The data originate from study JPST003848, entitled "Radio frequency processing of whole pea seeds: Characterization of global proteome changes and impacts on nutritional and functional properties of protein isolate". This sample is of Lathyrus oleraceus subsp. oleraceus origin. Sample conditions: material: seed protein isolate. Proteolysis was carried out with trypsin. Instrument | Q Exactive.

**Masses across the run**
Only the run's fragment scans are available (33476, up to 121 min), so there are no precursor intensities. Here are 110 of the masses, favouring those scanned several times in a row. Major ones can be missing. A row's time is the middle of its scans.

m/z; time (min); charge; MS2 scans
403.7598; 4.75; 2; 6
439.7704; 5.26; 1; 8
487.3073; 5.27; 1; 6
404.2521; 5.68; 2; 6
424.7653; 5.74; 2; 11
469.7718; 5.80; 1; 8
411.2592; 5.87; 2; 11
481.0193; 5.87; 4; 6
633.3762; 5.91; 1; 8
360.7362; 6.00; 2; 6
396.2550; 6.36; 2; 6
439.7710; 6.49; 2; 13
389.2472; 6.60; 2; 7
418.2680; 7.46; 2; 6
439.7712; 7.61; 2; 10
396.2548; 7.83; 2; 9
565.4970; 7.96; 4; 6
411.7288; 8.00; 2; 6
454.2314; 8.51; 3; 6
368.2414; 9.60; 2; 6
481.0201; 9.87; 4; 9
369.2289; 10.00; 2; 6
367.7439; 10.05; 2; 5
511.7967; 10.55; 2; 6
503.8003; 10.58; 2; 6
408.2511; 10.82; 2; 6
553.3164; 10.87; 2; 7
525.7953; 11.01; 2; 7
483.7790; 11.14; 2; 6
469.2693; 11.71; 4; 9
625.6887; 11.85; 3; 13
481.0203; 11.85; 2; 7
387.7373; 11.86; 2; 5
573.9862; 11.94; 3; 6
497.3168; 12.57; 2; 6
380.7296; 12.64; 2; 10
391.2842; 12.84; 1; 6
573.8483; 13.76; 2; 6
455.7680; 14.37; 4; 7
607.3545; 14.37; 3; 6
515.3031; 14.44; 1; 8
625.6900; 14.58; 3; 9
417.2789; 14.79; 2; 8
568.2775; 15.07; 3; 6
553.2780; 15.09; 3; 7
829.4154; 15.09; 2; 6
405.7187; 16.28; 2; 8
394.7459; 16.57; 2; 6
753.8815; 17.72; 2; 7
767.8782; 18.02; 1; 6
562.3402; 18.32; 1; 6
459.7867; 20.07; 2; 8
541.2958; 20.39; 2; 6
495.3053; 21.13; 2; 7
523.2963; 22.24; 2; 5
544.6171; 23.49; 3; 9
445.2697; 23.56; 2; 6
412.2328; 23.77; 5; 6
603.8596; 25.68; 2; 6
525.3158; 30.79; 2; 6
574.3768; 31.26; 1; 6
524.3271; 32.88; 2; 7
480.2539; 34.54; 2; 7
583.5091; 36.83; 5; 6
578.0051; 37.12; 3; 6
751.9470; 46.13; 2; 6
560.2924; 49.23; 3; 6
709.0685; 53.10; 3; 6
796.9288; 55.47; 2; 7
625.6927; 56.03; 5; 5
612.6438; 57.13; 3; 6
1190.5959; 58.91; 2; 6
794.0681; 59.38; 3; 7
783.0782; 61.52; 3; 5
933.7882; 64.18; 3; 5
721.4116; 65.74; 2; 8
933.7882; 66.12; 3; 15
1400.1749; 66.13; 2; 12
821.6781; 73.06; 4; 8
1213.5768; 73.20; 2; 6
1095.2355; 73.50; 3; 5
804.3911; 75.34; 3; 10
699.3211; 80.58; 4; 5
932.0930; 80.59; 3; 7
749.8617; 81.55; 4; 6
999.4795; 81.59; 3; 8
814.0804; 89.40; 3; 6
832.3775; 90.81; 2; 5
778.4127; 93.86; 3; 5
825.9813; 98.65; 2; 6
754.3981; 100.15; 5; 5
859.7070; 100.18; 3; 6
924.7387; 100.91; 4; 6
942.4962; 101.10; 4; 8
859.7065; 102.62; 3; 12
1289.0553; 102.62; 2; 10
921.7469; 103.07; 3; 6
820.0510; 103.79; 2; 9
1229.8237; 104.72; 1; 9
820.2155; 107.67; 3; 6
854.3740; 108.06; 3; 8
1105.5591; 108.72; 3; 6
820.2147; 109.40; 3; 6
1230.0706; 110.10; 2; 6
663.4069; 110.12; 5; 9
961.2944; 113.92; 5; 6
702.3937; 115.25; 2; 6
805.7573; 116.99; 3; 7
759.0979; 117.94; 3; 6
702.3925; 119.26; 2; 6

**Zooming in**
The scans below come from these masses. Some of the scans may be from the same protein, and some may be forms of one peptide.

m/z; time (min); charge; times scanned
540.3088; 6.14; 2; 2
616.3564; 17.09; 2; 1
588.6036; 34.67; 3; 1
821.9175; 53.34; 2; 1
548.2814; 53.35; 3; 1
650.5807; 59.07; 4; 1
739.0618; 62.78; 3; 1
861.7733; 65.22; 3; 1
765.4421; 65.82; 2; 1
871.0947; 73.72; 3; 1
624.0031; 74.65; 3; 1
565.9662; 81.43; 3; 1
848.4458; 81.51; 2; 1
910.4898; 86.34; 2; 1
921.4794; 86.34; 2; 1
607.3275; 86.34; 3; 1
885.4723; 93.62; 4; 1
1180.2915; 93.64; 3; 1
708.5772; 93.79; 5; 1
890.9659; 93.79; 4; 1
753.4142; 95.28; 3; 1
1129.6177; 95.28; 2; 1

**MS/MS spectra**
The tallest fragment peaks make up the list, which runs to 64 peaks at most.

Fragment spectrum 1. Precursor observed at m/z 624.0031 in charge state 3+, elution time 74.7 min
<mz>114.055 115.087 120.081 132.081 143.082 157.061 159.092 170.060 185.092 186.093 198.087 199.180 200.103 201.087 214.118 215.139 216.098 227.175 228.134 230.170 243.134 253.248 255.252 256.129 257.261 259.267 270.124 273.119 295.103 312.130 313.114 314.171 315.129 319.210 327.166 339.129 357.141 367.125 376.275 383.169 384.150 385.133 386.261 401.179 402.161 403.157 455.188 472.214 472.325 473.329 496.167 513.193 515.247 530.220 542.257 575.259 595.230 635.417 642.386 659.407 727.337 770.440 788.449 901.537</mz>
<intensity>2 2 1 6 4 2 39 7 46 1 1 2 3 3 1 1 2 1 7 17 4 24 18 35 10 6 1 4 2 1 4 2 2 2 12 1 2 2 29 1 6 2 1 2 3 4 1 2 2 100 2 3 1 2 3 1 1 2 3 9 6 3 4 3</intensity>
Sequence: [Acetyl]-AAAAQSNAELLEWPK[TMT6plex] (confidence 99%)
Source protein: Lactoylglutathione lyase (KIW84_014886, A0A9D5BNS8)
Fragment matches: {"114.055": "b(1)", "115.087": "int. AA-CO", "143.082": "int. AA", "159.092": "immonium W", "185.092": "b(2)", "198.087": "int. QS-H2O", "199.180": "int. LL-CO", "200.103": "int. AQ", "201.087": "int. AE", "214.118": "int. AAA", "215.139": "int. EL-CO", "216.098": "int. QS", "227.175": "int. LL", "228.134": "a(3)", "230.170": "intact tag", "243.134": "int. EL", "256.129": "b(3)", "273.119": "int. SNA", "314.171": "int. AEL", "315.129": "int. NAE", "327.166": "b(4)", "376.275": "y(1)", "401.179": "int. AQSN", "402.161": "int. SNAE", "473.329": "y(2)", "542.257": "b(6)", "642.386": "y(3)-NH3", "659.407": "y(3)", "727.337": "b(8)", "770.440": "y(4)-H2O", "788.449": "y(4)", "901.537": "y(5)"}

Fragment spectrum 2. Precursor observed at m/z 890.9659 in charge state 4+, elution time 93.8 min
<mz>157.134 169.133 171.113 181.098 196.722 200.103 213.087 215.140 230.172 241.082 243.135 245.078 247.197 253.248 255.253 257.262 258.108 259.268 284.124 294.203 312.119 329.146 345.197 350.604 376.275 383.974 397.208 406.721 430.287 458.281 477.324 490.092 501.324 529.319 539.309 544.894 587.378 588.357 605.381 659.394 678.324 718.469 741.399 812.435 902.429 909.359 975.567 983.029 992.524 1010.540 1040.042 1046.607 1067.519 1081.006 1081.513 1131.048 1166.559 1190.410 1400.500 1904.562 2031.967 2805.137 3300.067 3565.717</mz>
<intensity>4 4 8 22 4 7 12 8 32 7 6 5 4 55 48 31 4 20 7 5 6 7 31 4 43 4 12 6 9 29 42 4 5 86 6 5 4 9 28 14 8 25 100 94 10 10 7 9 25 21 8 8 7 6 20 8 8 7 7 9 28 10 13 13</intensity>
Sequence: [TMT6plex]-DIAPDAPTLEETNANLDEVAALAQELQTK[TMT6plex] and a sodium ion in place of a proton (+21.982 Da), position not fixed by the fragments (confidence 90%)
Source protein: Xylose isomerase (KIW84_040385, A0A9D4XA28)
Fragment matches: {"171.113": "int. VA", "200.103": "int. AQ", "213.087": "int. PD", "215.140": "int. TL", "230.172": "intact tag", "243.135": "int. LE", "258.108": "int. QE", "284.124": "int. APD", "329.146": "int. AQE", "345.197": "b(1)", "376.275": "y(1)", "397.208": "int. IAPD", "430.287": "a(2)", "458.281": "b(2)", "477.324": "y(2)", "501.324": "a(3)", "529.319": "b(3)", "587.378": "y(3)-H2O", "588.357": "y(3)-NH3", "605.381": "y(3)", "718.469": "y(4)", "741.399": "b(5)", "812.435": "b(6)", "975.567": "y(6)", "983.029": "y(16)^2", "992.524": "b(8)-H2O", "1010.540": "b(8)", "1040.042": "y(17)^2", "1046.607": "y(7)", "2031.967": "b(17)"}

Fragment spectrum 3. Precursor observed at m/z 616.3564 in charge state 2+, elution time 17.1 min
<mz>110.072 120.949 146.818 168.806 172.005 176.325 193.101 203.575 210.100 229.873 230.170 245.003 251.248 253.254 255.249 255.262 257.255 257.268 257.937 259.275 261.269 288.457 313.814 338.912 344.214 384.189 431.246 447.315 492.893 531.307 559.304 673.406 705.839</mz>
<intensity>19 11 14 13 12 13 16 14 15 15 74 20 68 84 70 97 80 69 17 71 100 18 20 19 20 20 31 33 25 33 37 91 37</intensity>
Sequence: unassigned

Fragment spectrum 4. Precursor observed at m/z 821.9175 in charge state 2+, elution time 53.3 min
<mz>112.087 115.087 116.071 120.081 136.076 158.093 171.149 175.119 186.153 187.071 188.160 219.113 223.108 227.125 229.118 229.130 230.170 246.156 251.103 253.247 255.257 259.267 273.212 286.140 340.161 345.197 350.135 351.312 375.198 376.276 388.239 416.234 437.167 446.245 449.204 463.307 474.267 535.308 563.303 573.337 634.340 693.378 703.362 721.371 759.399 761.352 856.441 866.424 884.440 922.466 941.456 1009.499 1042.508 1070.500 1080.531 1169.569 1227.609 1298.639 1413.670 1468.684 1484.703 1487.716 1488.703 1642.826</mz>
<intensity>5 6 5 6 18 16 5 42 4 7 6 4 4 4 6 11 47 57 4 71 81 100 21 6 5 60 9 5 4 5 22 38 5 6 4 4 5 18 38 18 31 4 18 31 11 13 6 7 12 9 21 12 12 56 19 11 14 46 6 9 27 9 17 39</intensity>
Sequence: [TMT6plex]-DAFASYGEVVEAR (confidence 99%)
Source protein: Glycine-rich RNA-binding protein (KIW84_052975, P93486)
Fragment matches: {"112.087": "immonium R-NH3", "120.081": "immonium F", "136.076": "immonium Y", "158.093": "y(1)-NH3", "175.119": "y(1)", "187.071": "int. GE", "219.113": "int. AF", "223.108": "int. SY-CO", "229.118": "int. EV", "229.130": "y(2)-NH3", "230.170": "intact tag", "246.156": "y(2)", "251.103": "int. SY", "286.140": "int. GEV", "345.197": "b(1)", "350.135": "int. YGE", "375.198": "y(3)", "388.239": "a(2)", "416.234": "b(2)", "437.167": "int. SYGE", "449.204": "int. YGEV", "474.267": "y(4)", "535.308": "a(3)", "563.303": "b(3)", "573.337": "y(5)", "634.340": "b(4)", "693.378": "a(5)", "703.362": "b(5)-H2O", "721.371": "b(5)", "759.399": "y(7)", "856.441": "a(6)", "866.424": "b(6)-H2O", "884.440": "b(6)", "922.466": "y(8)", "941.456": "b(7)", "1009.499": "y(9)", "1042.508": "a(8)", "1070.500": "b(8)", "1080.531": "y(10)", "1169.569": "b(9)", "1227.609": "y(11)", "1298.639": "y(12)", "1642.826": "prec"}

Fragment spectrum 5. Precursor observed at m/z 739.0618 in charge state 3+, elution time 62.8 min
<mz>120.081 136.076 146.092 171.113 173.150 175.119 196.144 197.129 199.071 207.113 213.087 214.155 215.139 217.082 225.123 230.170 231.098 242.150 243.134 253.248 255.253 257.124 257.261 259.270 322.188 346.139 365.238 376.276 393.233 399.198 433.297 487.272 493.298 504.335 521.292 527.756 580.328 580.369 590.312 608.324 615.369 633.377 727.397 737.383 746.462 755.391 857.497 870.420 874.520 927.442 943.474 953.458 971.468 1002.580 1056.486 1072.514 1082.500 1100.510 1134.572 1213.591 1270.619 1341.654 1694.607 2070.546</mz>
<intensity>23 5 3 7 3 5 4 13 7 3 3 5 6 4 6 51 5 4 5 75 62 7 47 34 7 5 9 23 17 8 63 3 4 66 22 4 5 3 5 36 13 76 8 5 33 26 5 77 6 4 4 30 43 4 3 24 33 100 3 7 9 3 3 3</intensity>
Sequence: [TMT6plex]-YQSFDTEIGAQIEAGK[TMT6plex] (confidence 99%)
Source protein: Xylose isomerase (KIW84_040385, A0A9D4XA28)
Fragment matches: {"120.081": "immonium F", "136.076": "immonium Y", "171.113": "int. IG", "199.071": "int. DT-H2O", "213.087": "int. TE-H2O", "214.155": "int. QI-CO", "215.139": "int. EI-CO", "217.082": "int. DT", "225.123": "int. EI-H2O", "230.170": "intact tag", "231.098": "int. TE", "242.150": "int. QI", "243.134": "int. EI", "257.124": "int. GAQ", "365.238": "a(1)", "376.276": "y(1)", "393.233": "b(1)", "433.297": "y(2)", "493.298": "a(2)", "504.335": "y(3)", "521.292": "b(2)", "580.328": "a(3)", "590.312": "b(3)-H2O", "608.324": "b(3)", "615.369": "y(4)-H2O", "633.377": "y(4)", "727.397": "a(4)", "737.383": "b(4)-H2O", "746.462": "y(5)", "755.391": "b(4)", "857.497": "y(6)-NH3", "870.420": "b(5)", "874.520": "y(6)", "943.474": "a(6)", "953.458": "b(6)-H2O", "971.468": "b(6)", "1002.580": "y(8)", "1072.514": "a(7)", "1082.500": "b(7)-H2O", "1100.510": "b(7)", "1213.591": "b(8)", "1270.619": "b(9)", "1341.654": "b(10)"}

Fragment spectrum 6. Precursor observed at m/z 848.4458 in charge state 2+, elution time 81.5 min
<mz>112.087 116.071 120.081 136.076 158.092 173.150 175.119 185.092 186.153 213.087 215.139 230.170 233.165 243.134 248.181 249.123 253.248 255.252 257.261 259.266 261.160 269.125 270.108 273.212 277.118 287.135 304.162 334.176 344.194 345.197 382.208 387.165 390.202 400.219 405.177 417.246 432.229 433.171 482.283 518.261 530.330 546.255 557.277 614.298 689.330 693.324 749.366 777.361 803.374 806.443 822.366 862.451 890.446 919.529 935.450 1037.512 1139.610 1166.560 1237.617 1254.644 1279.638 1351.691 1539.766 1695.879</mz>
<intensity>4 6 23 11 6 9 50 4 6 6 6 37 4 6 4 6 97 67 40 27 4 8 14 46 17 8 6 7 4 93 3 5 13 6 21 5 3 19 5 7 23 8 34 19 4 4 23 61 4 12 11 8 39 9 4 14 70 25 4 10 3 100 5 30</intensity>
Sequence: [TMT6plex]-DPDGYIFEILER (confidence 99%)
Source protein: Lactoylglutathione lyase (KIW84_014886, A0A9D5BNS8)
Fragment matches: {"112.087": "immonium R-NH3", "120.081": "immonium F", "136.076": "immonium Y", "158.092": "y(1)-NH3", "175.119": "y(1)", "185.092": "int. PD-CO", "213.087": "int. PD", "215.139": "int. EI-CO", "230.170": "intact tag", "233.165": "int. IF-CO", "243.134": "int. EI", "249.123": "int. FE-CO", "261.160": "int. IF", "270.108": "int. PDG", "277.118": "int. FE", "287.135": "y(2)-NH3", "304.162": "y(2)", "334.176": "int. GYI", "345.197": "b(1)", "390.202": "int. IFE", "400.219": "y(3)-NH3", "417.246": "y(3)", "433.171": "int. PDGY", "530.330": "y(4)", "546.255": "int. PDGYI", "557.277": "b(3)", "614.298": "b(4)", "693.324": "int. PDGYIF", "749.366": "a(5)", "777.361": "b(5)", "806.443": "y(6)", "862.451": "a(6)", "890.446": "b(6)", "919.529": "y(7)", "1037.512": "b(7)", "1139.610": "y(9)", "1166.560": "b(8)", "1237.617": "y(10)-NH3", "1254.644": "y(10)", "1279.638": "b(9)", "1351.691": "y(11)", "1695.879": "prec"}

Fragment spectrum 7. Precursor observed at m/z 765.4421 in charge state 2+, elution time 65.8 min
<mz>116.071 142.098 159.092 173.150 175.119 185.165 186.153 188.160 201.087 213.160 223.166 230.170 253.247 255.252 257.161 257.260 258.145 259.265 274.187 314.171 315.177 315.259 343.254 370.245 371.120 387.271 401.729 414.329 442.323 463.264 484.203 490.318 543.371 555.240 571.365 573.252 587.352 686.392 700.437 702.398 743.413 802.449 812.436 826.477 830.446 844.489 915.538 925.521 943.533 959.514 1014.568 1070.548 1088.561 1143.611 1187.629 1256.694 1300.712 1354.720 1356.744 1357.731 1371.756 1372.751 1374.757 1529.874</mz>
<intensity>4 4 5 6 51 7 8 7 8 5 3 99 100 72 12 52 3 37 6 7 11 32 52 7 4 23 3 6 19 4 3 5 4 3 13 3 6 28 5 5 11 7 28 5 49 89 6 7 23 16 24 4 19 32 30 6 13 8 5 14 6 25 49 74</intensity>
Sequence: [TMT6plex]-LVEDGSLAELVR (confidence 99%)
Source protein: Xylose isomerase (KIW84_040385, A0A9D4XA28)
Fragment matches: {"175.119": "y(1)", "185.165": "int. LV-CO", "201.087": "int. AE", "213.160": "int. LV", "230.170": "intact tag", "257.161": "y(2)-NH3", "258.145": "int. GSL", "274.187": "y(2)", "314.171": "int. LAE", "315.259": "a(1)", "343.254": "b(1)", "370.245": "y(3)-NH3", "387.271": "y(3)", "414.329": "a(2)", "442.323": "b(2)", "543.371": "a(3)", "571.365": "b(3)", "587.352": "y(5)", "686.392": "b(4)", "700.437": "y(6)", "743.413": "b(5)", "802.449": "a(6)", "812.436": "b(6)-H2O", "826.477": "y(8)-H2O", "830.446": "b(6)", "844.489": "y(8)", "915.538": "a(7)", "925.521": "b(7)-H2O", "943.533": "b(7)", "959.514": "y(9)", "1014.568": "b(8)", "1070.548": "y(10)-H2O", "1088.561": "y(10)", "1143.611": "b(9)", "1187.629": "y(11)", "1256.694": "b(10)", "1529.874": "prec"}

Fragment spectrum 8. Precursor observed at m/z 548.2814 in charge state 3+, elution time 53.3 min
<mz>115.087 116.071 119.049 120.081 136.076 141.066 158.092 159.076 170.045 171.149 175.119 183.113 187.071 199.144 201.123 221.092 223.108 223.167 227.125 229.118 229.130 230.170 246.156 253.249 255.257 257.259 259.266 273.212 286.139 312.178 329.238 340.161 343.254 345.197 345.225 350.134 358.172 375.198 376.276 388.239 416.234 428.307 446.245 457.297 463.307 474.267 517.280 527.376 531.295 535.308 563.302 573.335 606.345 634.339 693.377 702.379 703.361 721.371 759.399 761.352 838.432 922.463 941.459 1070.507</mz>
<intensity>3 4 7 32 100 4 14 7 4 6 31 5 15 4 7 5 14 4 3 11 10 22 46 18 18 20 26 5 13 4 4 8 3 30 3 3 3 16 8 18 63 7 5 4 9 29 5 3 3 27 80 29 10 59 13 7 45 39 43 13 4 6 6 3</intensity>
Same neutral mass as scan 4, in a different charge state and at about the same time. Recurring here: scan 4's b(8), y(1), y(2), y(3), y(4), y(5), y(7) and y(8).
Sequence: [TMT6plex]-DAFASYGEVVEAR (confidence 99%)
Source protein: Glycine-rich RNA-binding protein (KIW84_052975, P93486)
Fragment matches: {"120.081": "immonium F", "136.076": "immonium Y", "141.066": "int. AS-H2O", "158.092": "y(1)-NH3", "159.076": "int. AS", "171.149": "int. VV-CO", "175.119": "y(1)", "187.071": "int. GE", "199.144": "int. VV", "201.123": "int. EV-CO", "221.092": "int. YG", "229.118": "int. EV", "229.130": "y(2)-NH3", "230.170": "intact tag", "246.156": "y(2)", "286.139": "int. GEV", "345.197": "b(1)", "350.134": "int. YGE", "358.172": "y(3)-NH3", "375.198": "y(3)", "388.239": "a(2)", "416.234": "b(2)", "474.267": "y(4)", "535.308": "a(3)", "563.302": "b(3)", "573.335": "y(5)", "606.345": "a(4)", "634.339": "b(4)", "693.377": "a(5)", "702.379": "y(6)", "703.361": "b(5)-H2O", "721.371": "b(5)", "759.399": "y(7)", "922.463": "y(8)", "941.459": "b(7)", "1070.507": "b(8)"}

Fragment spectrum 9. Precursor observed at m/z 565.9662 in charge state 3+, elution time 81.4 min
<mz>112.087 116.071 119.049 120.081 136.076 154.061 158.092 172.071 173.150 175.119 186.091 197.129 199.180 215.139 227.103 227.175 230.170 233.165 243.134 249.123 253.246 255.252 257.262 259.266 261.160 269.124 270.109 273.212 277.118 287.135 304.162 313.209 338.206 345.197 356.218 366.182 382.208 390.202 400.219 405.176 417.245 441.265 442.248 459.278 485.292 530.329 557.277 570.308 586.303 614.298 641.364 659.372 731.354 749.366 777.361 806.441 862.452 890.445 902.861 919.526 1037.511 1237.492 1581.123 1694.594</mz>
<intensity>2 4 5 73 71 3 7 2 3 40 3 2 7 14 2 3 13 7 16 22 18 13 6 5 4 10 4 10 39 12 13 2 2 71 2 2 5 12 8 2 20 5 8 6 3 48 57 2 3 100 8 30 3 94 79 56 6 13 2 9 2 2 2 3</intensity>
The same neutral mass as scan 6, in a different charge state and at about the same time. Shared peaks include scan 6's b(6), b(7), y(1), y(2), y(3), y(4), y(6) and y(7).
Sequence: [TMT6plex]-DPDGYIFEILER (confidence 99%)
Source protein: Lactoylglutathione lyase (KIW84_014886, A0A9D5BNS8)
Fragment matches: {"112.087": "immonium R-NH3", "120.081": "immonium F", "136.076": "immonium Y", "158.092": "y(1)-NH3", "175.119": "y(1)", "199.180": "int. IL-CO", "215.139": "int. EI-CO", "227.175": "int. IL", "230.170": "intact tag", "233.165": "int. IF-CO", "243.134": "int. EI", "249.123": "int. FE-CO", "261.160": "int. IF", "270.109": "int. PDG", "277.118": "int. FE", "287.135": "y(2)-NH3", "304.162": "y(2)", "338.206": "int. EIL-H2O", "345.197": "b(1)", "356.218": "int. EIL", "390.202": "int. IFE", "400.219": "y(3)-NH3", "417.245": "y(3)", "442.248": "b(2)", "530.329": "y(4)", "557.277": "b(3)", "570.308": "y(9)^2", "586.303": "a(4)", "614.298": "b(4)", "641.364": "y(5)-H2O", "659.372": "y(5)", "749.366": "a(5)", "777.361": "b(5)", "806.441": "y(6)", "862.452": "a(6)", "890.445": "b(6)", "919.526": "y(7)", "1037.511": "b(7)"}

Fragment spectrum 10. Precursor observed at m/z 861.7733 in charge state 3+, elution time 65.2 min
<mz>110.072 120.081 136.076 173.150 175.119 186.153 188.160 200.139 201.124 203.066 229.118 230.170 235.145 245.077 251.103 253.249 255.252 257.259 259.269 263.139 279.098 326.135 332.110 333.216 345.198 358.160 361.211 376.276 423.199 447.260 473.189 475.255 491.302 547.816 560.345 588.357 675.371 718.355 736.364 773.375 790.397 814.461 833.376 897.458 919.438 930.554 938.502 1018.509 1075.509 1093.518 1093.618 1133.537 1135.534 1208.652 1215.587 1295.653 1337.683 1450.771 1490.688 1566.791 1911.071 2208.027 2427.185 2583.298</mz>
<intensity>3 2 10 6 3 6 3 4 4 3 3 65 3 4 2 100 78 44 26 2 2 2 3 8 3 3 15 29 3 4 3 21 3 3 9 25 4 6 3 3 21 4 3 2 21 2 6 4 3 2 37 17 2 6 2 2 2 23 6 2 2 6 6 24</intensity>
Sequence: [TMT6plex]-MNLSDEVDLEDYVSRPDK[TMT6plex] (confidence 99%)
Source protein: 26S proteasome regulatory subunit 6B homolog (KIW84_054213, A0A9D4WV34)
Fragment matches: {"136.076": "immonium Y", "230.170": "intact tag", "332.110": "int. SDE", "333.216": "a(1)", "358.160": "int. DLE", "361.211": "b(1)", "376.276": "y(1)", "447.260": "a(2)", "473.189": "int. DLED", "475.255": "b(2)", "491.302": "y(2)", "560.345": "a(3)", "588.357": "y(3)", "675.371": "b(4)", "773.375": "b(5)-NH3", "790.397": "b(5)", "814.461": "y(5)-NH3", "897.458": "y(13)^2", "919.438": "b(6)", "930.554": "y(6)", "1018.509": "b(7)", "1093.618": "y(7)", "1133.537": "b(8)", "1208.652": "y(8)", "1337.683": "y(9)", "1450.771": "y(10)", "1490.688": "b(11)", "2208.027": "b(17)", "2583.298": "prec"}

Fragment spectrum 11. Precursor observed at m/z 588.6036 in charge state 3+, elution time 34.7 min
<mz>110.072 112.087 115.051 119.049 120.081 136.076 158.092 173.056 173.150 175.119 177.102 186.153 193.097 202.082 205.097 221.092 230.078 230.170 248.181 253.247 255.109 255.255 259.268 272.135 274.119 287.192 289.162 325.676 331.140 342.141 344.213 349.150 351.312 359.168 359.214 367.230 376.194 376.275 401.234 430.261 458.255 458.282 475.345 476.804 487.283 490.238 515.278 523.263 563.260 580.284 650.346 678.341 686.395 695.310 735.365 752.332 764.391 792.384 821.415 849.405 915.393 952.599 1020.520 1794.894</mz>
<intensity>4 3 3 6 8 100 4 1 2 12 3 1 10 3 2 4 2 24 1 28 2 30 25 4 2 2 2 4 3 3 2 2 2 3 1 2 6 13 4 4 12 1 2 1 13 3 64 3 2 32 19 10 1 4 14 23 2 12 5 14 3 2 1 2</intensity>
Sequence: [TMT6plex]-GGGGGYGGGYGDGFSNR (confidence 99%)
Source protein: Glycine-rich RNA-binding protein (KIW84_052975, P93486)
Fragment matches: {"112.087": "immonium R-NH3", "115.051": "int. GG", "120.081": "immonium F", "136.076": "immonium Y", "158.092": "y(1)-NH3", "173.056": "int. GD", "175.119": "y(1)", "177.102": "int. GF-CO", "193.097": "int. GY-CO", "202.082": "int. SN", "205.097": "int. GF", "221.092": "int. GY", "230.078": "int. GDG", "230.170": "intact tag", "272.135": "y(2)-NH3", "287.192": "b(1)", "289.162": "y(2)", "331.140": "int. FSN-H2O", "344.213": "b(2)", "349.150": "int. FSN", "359.168": "y(3)-NH3", "376.194": "y(3)", "401.234": "b(3)", "430.261": "a(4)", "458.255": "b(4)", "487.283": "a(5)", "515.278": "b(5)", "523.263": "y(4)", "563.260": "y(5)-NH3", "580.284": "y(5)", "650.346": "a(6)", "678.341": "b(6)", "695.310": "y(6)", "735.365": "b(7)", "752.332": "y(7)", "764.391": "a(8)", "792.384": "b(8)", "821.415": "a(9)", "849.405": "b(9)", "915.393": "y(8)"}

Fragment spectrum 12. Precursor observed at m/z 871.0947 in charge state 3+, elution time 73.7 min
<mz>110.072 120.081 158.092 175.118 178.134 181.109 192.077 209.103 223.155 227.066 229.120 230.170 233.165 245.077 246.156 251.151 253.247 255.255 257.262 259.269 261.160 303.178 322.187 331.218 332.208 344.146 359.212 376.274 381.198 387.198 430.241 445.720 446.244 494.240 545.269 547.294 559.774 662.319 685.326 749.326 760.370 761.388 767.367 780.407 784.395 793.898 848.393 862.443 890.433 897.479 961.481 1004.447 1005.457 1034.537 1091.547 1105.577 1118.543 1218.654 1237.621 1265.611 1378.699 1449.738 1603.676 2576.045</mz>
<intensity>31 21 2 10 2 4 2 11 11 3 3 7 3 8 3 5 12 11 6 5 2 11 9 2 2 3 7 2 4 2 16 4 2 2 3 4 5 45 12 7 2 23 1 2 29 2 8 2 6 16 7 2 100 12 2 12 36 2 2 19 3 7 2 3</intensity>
Sequence: [TMT6plex]-ESTDVEDLFIAHIVGM[Oxidation]DTM[Oxidation]AR (confidence 99%)
Source protein: Xylose isomerase (KIW84_040385, A0A9D4XA28)
Fragment matches: {"110.072": "immonium H", "120.081": "immonium F", "158.092": "y(1)-NH3", "175.118": "y(1)", "181.109": "int. AH-CO", "209.103": "int. AH", "223.155": "int. HI-CO", "227.066": "int. ED-H2O", "229.120": "int. VE", "230.170": "intact tag", "233.165": "int. LF-CO", "245.077": "int. ED", "246.156": "y(2)", "251.151": "int. HI", "261.160": "int. LF", "322.187": "int. IAH", "331.218": "a(1)", "344.146": "int. DVE", "359.212": "b(1)", "430.241": "y(4)-CH4SO", "446.244": "b(2)", "494.240": "y(4)", "545.269": "y(5)-CH4SO", "547.294": "b(3)", "662.319": "b(4)", "749.326": "y(7)-CH4SO", "761.388": "b(5)", "793.898": "b(12)^2", "848.393": "y(8)-CH4SO", "890.433": "b(6)", "961.481": "y(9)-CH4SO", "1005.457": "b(7)", "1118.543": "b(8)", "1237.621": "a(9)", "1265.611": "b(9)", "1378.699": "b(10)", "1449.738": "b(11)"}

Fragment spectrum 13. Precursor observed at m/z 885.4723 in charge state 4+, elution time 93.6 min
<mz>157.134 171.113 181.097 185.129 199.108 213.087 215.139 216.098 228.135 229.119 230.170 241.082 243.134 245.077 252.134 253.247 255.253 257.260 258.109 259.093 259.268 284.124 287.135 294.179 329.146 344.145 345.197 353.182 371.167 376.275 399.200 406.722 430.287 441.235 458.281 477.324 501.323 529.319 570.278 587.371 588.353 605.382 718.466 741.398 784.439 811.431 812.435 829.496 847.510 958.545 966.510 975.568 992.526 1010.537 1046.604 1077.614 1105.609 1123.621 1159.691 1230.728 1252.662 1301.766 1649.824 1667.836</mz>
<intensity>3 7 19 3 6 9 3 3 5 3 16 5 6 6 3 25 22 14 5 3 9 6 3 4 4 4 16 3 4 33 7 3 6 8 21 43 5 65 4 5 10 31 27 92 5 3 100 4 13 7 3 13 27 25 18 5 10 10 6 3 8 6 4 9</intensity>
Relative to scan 2, the neutral mass is about 21.97 Da lighter. Recurring here: scan 2's b(6), b(8), y(1), y(2), y(3), y(4), y(6) and y(7).
Sequence: [TMT6plex]-DIAPDAPTLEETNANLDEVAALAQELQTK[TMT6plex] (confidence 99%)
Source protein: Xylose isomerase (KIW84_040385, A0A9D4XA28)
Fragment matches: {"157.134": "int. IA-CO", "171.113": "int. VA", "181.097": "int. PT-H2O", "185.129": "int. IA", "199.108": "int. PT", "213.087": "int. PD", "215.139": "int. TL", "216.098": "int. TN", "228.135": "int. NL", "229.119": "int. LD", "230.170": "intact tag", "241.082": "int. EE-H2O", "243.134": "int. LE", "245.077": "int. DE", "258.109": "int. QE", "259.093": "int. EE", "284.124": "int. APD", "287.135": "int. TNA", "329.146": "int. AQE", "344.145": "int. DEV", "345.197": "b(1)", "376.275": "y(1)", "430.287": "a(2)", "441.235": "int. PTLE", "458.281": "b(2)", "477.324": "y(2)", "501.323": "a(3)", "529.319": "b(3)", "570.278": "int. PTLEE", "587.371": "y(3)-H2O", "588.353": "y(3)-NH3", "605.382": "y(3)", "718.466": "y(4)", "741.398": "b(5)", "784.439": "a(6)", "812.435": "b(6)", "829.496": "y(5)-H2O", "847.510": "y(5)", "958.545": "y(6)-NH3", "975.568": "y(6)", "992.526": "b(8)-H2O", "1010.537": "b(8)", "1046.604": "y(7)", "1105.609": "b(9)-H2O", "1123.621": "b(9)", "1159.691": "y(8)", "1230.728": "y(9)", "1252.662": "b(10)", "1301.766": "y(10)", "1649.824": "b(14)-H2O", "1667.836": "b(14)"}

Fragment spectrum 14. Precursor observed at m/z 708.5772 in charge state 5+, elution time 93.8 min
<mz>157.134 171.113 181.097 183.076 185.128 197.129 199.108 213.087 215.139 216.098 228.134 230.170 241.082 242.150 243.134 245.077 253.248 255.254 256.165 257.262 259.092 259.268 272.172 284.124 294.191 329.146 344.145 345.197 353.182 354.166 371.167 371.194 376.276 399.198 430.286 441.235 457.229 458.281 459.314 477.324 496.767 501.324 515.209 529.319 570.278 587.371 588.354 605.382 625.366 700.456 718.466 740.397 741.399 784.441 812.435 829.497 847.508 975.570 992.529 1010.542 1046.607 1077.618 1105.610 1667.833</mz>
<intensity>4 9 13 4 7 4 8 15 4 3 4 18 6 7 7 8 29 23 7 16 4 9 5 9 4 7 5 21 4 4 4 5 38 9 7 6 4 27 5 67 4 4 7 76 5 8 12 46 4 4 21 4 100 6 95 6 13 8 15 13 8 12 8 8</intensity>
Same neutral mass as scan 13, in a different charge state and at about the same time. The peaks in common include scan 13's b(14), y(1), y(2), y(3), y(4), y(5), y(6) and y(7).
Sequence: [TMT6plex]-DIAPDAPTLEETNANLDEVAALAQELQTK[TMT6plex] (confidence 99%)
Source protein: Xylose isomerase (KIW84_040385, A0A9D4XA28)
Fragment matches: {"157.134": "int. IA-CO", "171.113": "int. VA", "181.097": "int. PT-H2O", "185.128": "int. IA", "197.129": "int. TL-H2O", "199.108": "int. PT", "213.087": "int. PD", "215.139": "int. TL", "216.098": "int. TN", "228.134": "int. NL", "230.170": "intact tag", "241.082": "int. EE-H2O", "242.150": "int. LQ", "243.134": "int. LE", "245.077": "int. DE", "256.165": "int. AAL", "259.092": "int. EE", "284.124": "int. APD", "294.191": "y(3)-H2O^2", "329.146": "int. AQE", "344.145": "int. DEV", "345.197": "b(1)", "353.182": "int. QEL-H2O", "371.194": "int. QEL", "376.276": "y(1)", "430.286": "a(2)", "441.235": "int. PTLE", "457.229": "int. LDEV", "458.281": "b(2)", "459.314": "y(2)-H2O", "477.324": "y(2)", "501.324": "a(3)", "529.319": "b(3)", "570.278": "int. PTLEE", "587.371": "y(3)-H2O", "588.354": "y(3)-NH3", "605.382": "y(3)", "700.456": "y(4)-H2O", "718.466": "y(4)", "741.399": "b(5)", "784.441": "a(6)", "812.435": "b(6)", "829.497": "y(5)-H2O", "847.508": "y(5)", "975.570": "y(6)", "992.529": "b(8)-H2O", "1010.542": "b(8)", "1046.607": "y(7)", "1105.610": "b(9)-H2O", "1667.833": "b(14)"}

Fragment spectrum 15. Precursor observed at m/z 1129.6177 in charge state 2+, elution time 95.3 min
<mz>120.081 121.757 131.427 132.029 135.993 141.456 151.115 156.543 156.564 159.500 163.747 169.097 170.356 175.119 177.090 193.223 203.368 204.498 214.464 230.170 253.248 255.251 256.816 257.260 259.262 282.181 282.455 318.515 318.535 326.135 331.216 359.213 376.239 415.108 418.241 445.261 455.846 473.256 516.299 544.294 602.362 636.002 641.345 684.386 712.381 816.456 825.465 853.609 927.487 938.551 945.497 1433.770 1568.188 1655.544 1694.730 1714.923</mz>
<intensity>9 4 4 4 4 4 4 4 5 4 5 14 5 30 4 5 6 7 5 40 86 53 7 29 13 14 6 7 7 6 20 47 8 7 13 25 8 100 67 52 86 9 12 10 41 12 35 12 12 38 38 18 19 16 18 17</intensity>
Sequence: [TMT6plex]-ENAPAIIFIDEVDAIATAR (confidence 99%)
Source protein: 26S proteasome regulatory subunit 6B homolog (KIW84_054213, A0A9D4WV34)
Fragment matches: {"120.081": "immonium F", "169.097": "int. AP", "175.119": "y(1)", "230.170": "intact tag", "282.181": "int. PAI", "331.216": "a(1)", "359.213": "b(1)", "418.241": "y(4)", "445.261": "a(2)", "473.256": "b(2)", "516.299": "a(3)", "544.294": "b(3)", "602.362": "y(6)", "641.345": "b(4)", "684.386": "a(5)", "712.381": "b(5)", "816.456": "y(8)", "825.465": "b(6)", "927.487": "y(9)-H2O", "938.551": "b(7)", "945.497": "y(9)", "1433.770": "y(13)", "1714.923": "y(16)"}

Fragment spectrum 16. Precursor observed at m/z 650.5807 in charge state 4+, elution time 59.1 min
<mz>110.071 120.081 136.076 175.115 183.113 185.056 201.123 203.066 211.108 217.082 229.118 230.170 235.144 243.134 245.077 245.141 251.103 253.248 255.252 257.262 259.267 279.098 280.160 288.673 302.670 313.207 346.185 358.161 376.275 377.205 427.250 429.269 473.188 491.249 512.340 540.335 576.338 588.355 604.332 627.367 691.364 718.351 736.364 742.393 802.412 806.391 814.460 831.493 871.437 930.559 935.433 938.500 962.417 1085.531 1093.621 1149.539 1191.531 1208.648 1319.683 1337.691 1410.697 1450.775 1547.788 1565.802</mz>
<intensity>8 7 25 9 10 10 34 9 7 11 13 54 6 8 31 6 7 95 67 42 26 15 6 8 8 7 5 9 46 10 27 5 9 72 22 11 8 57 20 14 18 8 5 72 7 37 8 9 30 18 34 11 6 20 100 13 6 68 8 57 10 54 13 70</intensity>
Compared with scan 10, the neutral mass is about 16.00 Da heavier. Recurring here: scan 10's y(1), y(3), y(6), y(7), y(8), y(9) and y(10). Moved by the same mass: scan 10's b(1) to 377.205, b(2) to 491.249, b(4) to 691.364, b(5) to 806.391, b(6) to 935.433.
Sequence: [TMT6plex]-M[Oxidation]NLSDEVDLEDYVSRPDK[TMT6plex] (confidence 99%)
Source protein: 26S proteasome regulatory subunit 6B homolog (KIW84_054213, A0A9D4WV34)
Fragment matches: {"136.076": "immonium Y", "183.113": "int. LS-H2O", "185.056": "int. SD-H2O", "201.123": "int. LS", "203.066": "int. SD", "211.108": "int. EV-H2O", "217.082": "int. DE-CO", "229.118": "int. EV", "230.170": "intact tag", "243.134": "int. LE", "245.077": "int. DE", "251.103": "int. DY-CO", "279.098": "int. DY", "358.161": "int. DLE", "376.275": "y(1)", "377.205": "b(1)", "427.250": "b(2)-CH4SO", "473.188": "int. DLED", "491.249": "b(2)", "540.335": "b(3)-CH4SO", "576.338": "a(3)", "588.355": "y(3)", "604.332": "b(3)", "627.367": "b(4)-CH4SO", "691.364": "b(4)", "742.393": "b(5)-CH4SO", "806.391": "b(5)", "814.460": "y(5)-NH3", "831.493": "y(5)", "871.437": "b(6)-CH4SO", "930.559": "y(6)", "935.433": "b(6)", "1085.531": "b(8)-CH4SO", "1093.621": "y(7)", "1149.539": "b(8)", "1208.648": "y(8)", "1319.683": "y(9)-H2O", "1337.691": "y(9)", "1450.775": "y(10)", "1547.788": "y(11)-H2O", "1565.802": "y(11)"}

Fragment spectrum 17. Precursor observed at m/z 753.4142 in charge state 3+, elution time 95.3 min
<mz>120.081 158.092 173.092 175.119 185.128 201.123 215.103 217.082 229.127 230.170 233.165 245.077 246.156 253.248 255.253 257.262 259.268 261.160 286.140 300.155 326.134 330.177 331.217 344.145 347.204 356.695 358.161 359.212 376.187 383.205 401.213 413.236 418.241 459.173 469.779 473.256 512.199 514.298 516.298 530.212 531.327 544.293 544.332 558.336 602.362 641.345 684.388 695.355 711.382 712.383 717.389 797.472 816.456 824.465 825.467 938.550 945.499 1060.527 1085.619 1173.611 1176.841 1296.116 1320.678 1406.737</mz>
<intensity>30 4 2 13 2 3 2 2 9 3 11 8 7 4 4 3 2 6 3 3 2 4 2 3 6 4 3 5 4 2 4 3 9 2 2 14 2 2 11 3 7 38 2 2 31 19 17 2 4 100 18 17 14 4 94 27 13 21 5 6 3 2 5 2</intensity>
The same neutral mass as scan 15, at another charge and at about the same time. Recurring here: that scan's b(5), b(6), b(7), y(1), y(4), y(6), y(8) and y(9).
Sequence: [TMT6plex]-ENAPAIIFIDEVDAIATAR (confidence 99%)
Source protein: 26S proteasome regulatory subunit 6B homolog (KIW84_054213, A0A9D4WV34)
Fragment matches: {"120.081": "immonium F", "158.092": "y(1)-NH3", "173.092": "int. AT", "175.119": "y(1)", "185.128": "int. AI", "215.103": "int. VD", "217.082": "int. DE-CO", "229.127": "y(2)-NH3", "230.170": "intact tag", "233.165": "int. IF-CO", "245.077": "int. DE", "246.156": "y(2)", "261.160": "int. IF", "286.140": "int. VDA", "300.155": "int. DAI", "326.134": "int. DEV-H2O", "330.177": "y(3)-NH3", "331.217": "a(1)", "344.145": "int. DEV", "347.204": "y(3)", "358.161": "int. IDE", "359.212": "b(1)", "376.187": "int. FID", "401.213": "y(4)-NH3", "418.241": "y(4)", "459.173": "int. DEVD", "473.256": "b(2)", "514.298": "y(5)-NH3", "516.298": "a(3)", "531.327": "y(5)", "544.293": "b(3)", "602.362": "y(6)", "641.345": "b(4)", "684.388": "a(5)", "695.355": "b(5)-NH3", "712.383": "b(5)", "717.389": "y(7)", "797.472": "a(6)", "816.456": "y(8)", "825.467": "b(6)", "938.550": "b(7)", "945.499": "y(9)", "1060.527": "y(10)", "1085.619": "b(8)", "1173.611": "y(11)", "1320.678": "y(12)"}

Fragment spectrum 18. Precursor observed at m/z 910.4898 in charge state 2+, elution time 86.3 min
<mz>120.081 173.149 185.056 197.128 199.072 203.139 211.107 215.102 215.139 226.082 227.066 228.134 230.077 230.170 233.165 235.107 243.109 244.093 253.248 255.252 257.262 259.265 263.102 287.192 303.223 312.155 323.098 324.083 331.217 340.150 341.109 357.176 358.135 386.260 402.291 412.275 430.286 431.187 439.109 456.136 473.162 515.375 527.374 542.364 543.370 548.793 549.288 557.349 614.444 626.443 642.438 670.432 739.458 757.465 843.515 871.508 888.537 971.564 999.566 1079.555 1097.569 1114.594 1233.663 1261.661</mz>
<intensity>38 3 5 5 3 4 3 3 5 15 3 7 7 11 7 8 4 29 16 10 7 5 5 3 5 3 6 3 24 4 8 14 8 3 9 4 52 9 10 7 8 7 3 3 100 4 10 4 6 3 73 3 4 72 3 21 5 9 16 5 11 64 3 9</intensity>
Sequence: [TMT6plex]-TVLVDNQDFLNELA (confidence 99%)
Source protein: Lactoylglutathione lyase (KIW84_014886, A0A9D5BNS8)
Fragment matches: {"120.081": "immonium F", "203.139": "y(2)", "215.102": "int. VD", "228.134": "int. LN", "230.077": "int. DN", "230.170": "intact tag", "235.107": "int. DF-CO", "243.109": "int. NQ", "244.093": "int. QD", "263.102": "int. DF", "303.223": "a(1)", "331.217": "b(1)", "357.176": "int. LNE", "358.135": "int. DNQ", "402.291": "a(2)", "412.275": "b(2)-H2O", "430.286": "b(2)", "473.162": "int. DNQD", "515.375": "a(3)", "543.370": "b(3)", "614.444": "a(4)", "642.438": "b(4)", "739.458": "b(5)-H2O", "757.465": "b(5)", "843.515": "a(6)", "871.508": "b(6)", "999.566": "b(7)", "1097.569": "b(8)-NH3", "1114.594": "b(8)", "1233.663": "a(9)", "1261.661": "b(9)"}

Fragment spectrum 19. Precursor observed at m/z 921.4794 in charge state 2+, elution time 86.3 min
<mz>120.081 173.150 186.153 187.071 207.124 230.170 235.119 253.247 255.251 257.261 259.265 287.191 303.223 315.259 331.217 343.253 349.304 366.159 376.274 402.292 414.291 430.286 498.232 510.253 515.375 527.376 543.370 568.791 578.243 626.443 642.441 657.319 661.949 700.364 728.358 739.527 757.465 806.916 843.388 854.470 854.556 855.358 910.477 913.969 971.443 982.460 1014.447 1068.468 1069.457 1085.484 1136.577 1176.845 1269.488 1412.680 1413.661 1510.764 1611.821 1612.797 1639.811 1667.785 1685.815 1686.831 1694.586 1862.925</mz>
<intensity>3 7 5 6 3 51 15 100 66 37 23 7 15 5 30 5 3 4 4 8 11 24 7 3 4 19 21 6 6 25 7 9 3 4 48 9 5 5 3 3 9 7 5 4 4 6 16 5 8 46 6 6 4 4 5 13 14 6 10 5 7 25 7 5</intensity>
Against scan 18, the neutral mass is about 21.98 Da heavier. Shared peaks include that scan's b(1), b(2), b(3), b(4) and b(5). Moved by the same mass: scan 18's b(8) to 1136.577.
Sequence: [TMT6plex]-TVLVDNQDFLNELA with a sodium ion in place of a proton (+21.982 Da); the site is not settled (confidence 90%)
Source protein: Lactoylglutathione lyase (KIW84_014886, A0A9D5BNS8)
Fragment matches: {"120.081": "immonium F", "230.170": "intact tag", "303.223": "a(1)", "331.217": "b(1)", "402.292": "a(2)", "430.286": "b(2)", "515.375": "a(3)", "543.370": "b(3)", "642.441": "b(4)", "757.465": "b(5)", "843.388": "y(7)", "971.443": "y(8)", "1068.468": "y(9)-NH3", "1085.484": "y(9)", "1136.577": "b(8)", "1510.764": "b(11)", "1611.821": "a(12)", "1639.811": "b(12)"}

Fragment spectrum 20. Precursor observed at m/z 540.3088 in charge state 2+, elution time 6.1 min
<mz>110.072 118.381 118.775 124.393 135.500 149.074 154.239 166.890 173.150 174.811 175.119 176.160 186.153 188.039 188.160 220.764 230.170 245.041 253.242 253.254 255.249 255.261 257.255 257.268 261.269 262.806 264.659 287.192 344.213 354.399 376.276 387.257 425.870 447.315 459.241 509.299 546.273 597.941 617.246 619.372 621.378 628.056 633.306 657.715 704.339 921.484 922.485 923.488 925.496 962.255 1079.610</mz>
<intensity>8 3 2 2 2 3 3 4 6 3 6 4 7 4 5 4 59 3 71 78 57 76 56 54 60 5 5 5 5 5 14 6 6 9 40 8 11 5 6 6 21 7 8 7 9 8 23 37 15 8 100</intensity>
Sequence: [TMT6plex]-GGDSSAK[TMT6plex] (confidence 90%)
Source protein: Nuclear transcription factor Y subunit B-8 (KIW84_031715, A0A9D5B176)
Fragment matches: {"230.170": "intact tag", "287.192": "b(1)", "344.213": "b(2)", "376.276": "y(1)", "447.315": "y(2)", "459.241": "b(3)", "546.273": "b(4)", "621.378": "y(4)", "633.306": "b(5)", "704.339": "b(6)", "1079.610": "prec"}

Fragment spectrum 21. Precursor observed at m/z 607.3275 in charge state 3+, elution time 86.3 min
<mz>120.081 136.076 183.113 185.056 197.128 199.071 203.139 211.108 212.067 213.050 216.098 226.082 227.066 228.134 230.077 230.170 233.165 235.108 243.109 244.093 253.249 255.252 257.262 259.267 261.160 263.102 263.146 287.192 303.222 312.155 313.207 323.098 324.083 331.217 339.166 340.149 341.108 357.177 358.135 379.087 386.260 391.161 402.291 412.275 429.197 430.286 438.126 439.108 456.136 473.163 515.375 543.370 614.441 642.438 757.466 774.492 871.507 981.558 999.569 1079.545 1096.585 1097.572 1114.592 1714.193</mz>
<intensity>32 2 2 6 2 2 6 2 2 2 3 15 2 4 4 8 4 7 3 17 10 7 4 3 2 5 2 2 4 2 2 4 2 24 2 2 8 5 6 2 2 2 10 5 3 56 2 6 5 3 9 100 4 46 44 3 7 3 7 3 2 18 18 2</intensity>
Same neutral mass as scan 18, at another charge and at about the same time. Shared peaks include scan 18's b(2), b(3), b(4), b(5), b(6), b(7), b(8) and y(2).
Sequence: [TMT6plex]-TVLVDNQDFLNELA (confidence 99%)
Source protein: Lactoylglutathione lyase (KIW84_014886, A0A9D5BNS8)
Fragment matches: {"120.081": "immonium F", "203.139": "y(2)", "216.098": "int. QD-CO", "228.134": "int. LN", "230.077": "int. DN", "230.170": "intact tag", "233.165": "int. FL-CO", "235.108": "int. DF-CO", "243.109": "int. NQ", "244.093": "int. QD", "261.160": "int. FL", "263.102": "int. DF", "303.222": "a(1)", "331.217": "b(1)", "339.166": "int. LNE-H2O", "357.177": "int. LNE", "358.135": "int. DNQ", "391.161": "int. QDF", "402.291": "a(2)", "412.275": "b(2)-H2O", "429.197": "y(4)-NH3", "430.286": "b(2)", "473.163": "int. DNQD", "515.375": "a(3)", "543.370": "b(3)", "614.441": "a(4)", "642.438": "b(4)", "757.466": "b(5)", "871.507": "b(6)", "981.558": "b(7)-H2O", "999.569": "b(7)", "1096.585": "b(8)-H2O", "1097.572": "b(8)-NH3", "1114.592": "b(8)"}

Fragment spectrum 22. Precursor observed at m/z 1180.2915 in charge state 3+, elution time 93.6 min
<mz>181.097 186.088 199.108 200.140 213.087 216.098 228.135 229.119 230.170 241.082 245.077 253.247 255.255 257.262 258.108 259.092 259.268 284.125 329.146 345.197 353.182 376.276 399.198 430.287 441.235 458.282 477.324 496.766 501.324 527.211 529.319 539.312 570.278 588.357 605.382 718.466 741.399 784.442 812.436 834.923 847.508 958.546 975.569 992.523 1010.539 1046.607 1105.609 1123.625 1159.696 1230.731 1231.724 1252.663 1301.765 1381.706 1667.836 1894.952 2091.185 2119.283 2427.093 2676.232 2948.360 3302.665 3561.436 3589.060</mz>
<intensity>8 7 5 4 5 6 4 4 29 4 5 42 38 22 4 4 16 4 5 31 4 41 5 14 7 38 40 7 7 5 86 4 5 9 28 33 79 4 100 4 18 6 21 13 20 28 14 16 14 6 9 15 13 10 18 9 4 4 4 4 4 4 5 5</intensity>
The same neutral mass as scan 14, at another charge and at about the same time. Recurring here: scan 14's b(14), y(1), y(2), y(3), y(4), y(5), y(6) and y(7).
Sequence: [TMT6plex]-DIAPDAPTLEETNANLDEVAALAQELQTK[TMT6plex] (confidence 99%)
Source protein: Xylose isomerase (KIW84_040385, A0A9D4XA28)
Fragment matches: {"181.097": "int. PT-H2O", "186.088": "int. NA", "199.108": "int. PT", "200.140": "int. NL-CO", "213.087": "int. PD", "216.098": "int. TN", "228.135": "int. NL", "229.119": "int. LD", "230.170": "intact tag", "241.082": "int. EE-H2O", "245.077": "int. DE", "258.108": "int. QE", "259.092": "int. EE", "284.125": "int. APD", "329.146": "int. AQE", "345.197": "b(1)", "376.276": "y(1)", "430.287": "a(2)", "441.235": "int. PTLE", "458.282": "b(2)", "477.324": "y(2)", "501.324": "a(3)", "529.319": "b(3)", "570.278": "int. PTLEE", "588.357": "y(3)-NH3", "605.382": "y(3)", "718.466": "y(4)", "741.399": "b(5)", "784.442": "a(6)", "812.436": "b(6)", "847.508": "y(5)", "958.546": "y(6)-NH3", "975.569": "y(6)", "992.523": "b(8)-H2O", "1010.539": "b(8)", "1046.607": "y(7)", "1105.609": "b(9)-H2O", "1123.625": "b(9)", "1159.696": "y(8)", "1230.731": "y(9)", "1231.724": "y(9) 13C", "1252.663": "b(10)", "1301.765": "y(10)", "1381.706": "b(11)", "1667.836": "b(14)", "1894.952": "b(16)"}

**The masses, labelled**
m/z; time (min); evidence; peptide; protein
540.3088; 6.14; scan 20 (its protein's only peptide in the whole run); [TMT6plex]-GGDSSAK[TMT6plex]; Nuclear transcription factor Y subunit B-8 (A0A9D5B176) (rests on one peptide)
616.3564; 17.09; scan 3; not assigned; -
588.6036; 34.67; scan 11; [TMT6plex]-GGGGGYGGGYGDGFSNR; Glycine-rich RNA-binding protein (P93486)
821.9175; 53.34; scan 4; [TMT6plex]-DAFASYGEVVEAR; Glycine-rich RNA-binding protein (P93486)
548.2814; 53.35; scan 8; [TMT6plex]-DAFASYGEVVEAR; Glycine-rich RNA-binding protein (P93486)
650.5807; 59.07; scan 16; [TMT6plex]-M[Oxidation]NLSDEVDLEDYVSRPDK[TMT6plex]; 26S proteasome regulatory subunit 6B homolog (A0A9D4WV34)
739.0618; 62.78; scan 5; [TMT6plex]-YQSFDTEIGAQIEAGK[TMT6plex]; Xylose isomerase (A0A9D4XA28)
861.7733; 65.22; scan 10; [TMT6plex]-MNLSDEVDLEDYVSRPDK[TMT6plex]; 26S proteasome regulatory subunit 6B homolog (A0A9D4WV34)
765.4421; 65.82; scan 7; [TMT6plex]-LVEDGSLAELVR; Xylose isomerase (A0A9D4XA28)
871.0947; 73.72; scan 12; [TMT6plex]-ESTDVEDLFIAHIVGM[Oxidation]DTM[Oxidation]AR; Xylose isomerase (A0A9D4XA28)
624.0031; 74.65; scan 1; [Acetyl]-AAAAQSNAELLEWPK[TMT6plex]; Lactoylglutathione lyase (A0A9D5BNS8)
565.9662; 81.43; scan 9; [TMT6plex]-DPDGYIFEILER; Lactoylglutathione lyase (A0A9D5BNS8)
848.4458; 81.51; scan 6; [TMT6plex]-DPDGYIFEILER; Lactoylglutathione lyase (A0A9D5BNS8)
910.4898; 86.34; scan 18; [TMT6plex]-TVLVDNQDFLNELA; Lactoylglutathione lyase (A0A9D5BNS8)
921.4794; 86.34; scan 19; [TMT6plex]-TVLVDNQDFLNELA and a sodium ion in place of a proton (+21.982 Da), position not fixed by the fragments; Lactoylglutathione lyase (A0A9D5BNS8)
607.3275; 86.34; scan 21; [TMT6plex]-TVLVDNQDFLNELA; Lactoylglutathione lyase (A0A9D5BNS8)
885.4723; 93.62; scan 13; [TMT6plex]-DIAPDAPTLEETNANLDEVAALAQELQTK[TMT6plex]; Xylose isomerase (A0A9D4XA28)
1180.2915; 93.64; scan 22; [TMT6plex]-DIAPDAPTLEETNANLDEVAALAQELQTK[TMT6plex]; Xylose isomerase (A0A9D4XA28)
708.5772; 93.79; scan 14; [TMT6plex]-DIAPDAPTLEETNANLDEVAALAQELQTK[TMT6plex]; Xylose isomerase (A0A9D4XA28)
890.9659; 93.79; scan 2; [TMT6plex]-DIAPDAPTLEETNANLDEVAALAQELQTK[TMT6plex] with a sodium ion in place of a proton (+21.982 Da) (unlocalised); Xylose isomerase (A0A9D4XA28)
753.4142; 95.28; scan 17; [TMT6plex]-ENAPAIIFIDEVDAIATAR; 26S proteasome regulatory subunit 6B homolog (A0A9D4WV34)
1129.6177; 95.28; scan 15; [TMT6plex]-ENAPAIIFIDEVDAIATAR; 26S proteasome regulatory subunit 6B homolog (A0A9D4WV34)

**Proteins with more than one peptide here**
- Scans 1, 6, 9, 18, 19 and 21: 3 peptides of Lactoylglutathione lyase (KIW84_014886, A0A9D5BNS8). These scans cover residues 2-16, 134-145 and 274-287 of its 287 residues.
- Scans 2, 5, 7, 12, 13, 14 and 22: 4 peptides of Xylose isomerase (KIW84_040385, A0A9D4XA28). These scans cover residues 147-175, 388-408, 416-427 and 430-445 of its 479 residues.
- Scans 4, 8 and 11: 2 peptides of Glycine-rich RNA-binding protein (KIW84_052975, P93486). These scans cover residues 54-66 and 121-137 of its 146 residues.
- Scans 10, 15, 16 and 17: 2 peptides of 26S proteasome regulatory subunit 6B homolog (KIW84_054213, A0A9D4WV34). These scans cover residues 256-274 and 352-369 of its 418 residues.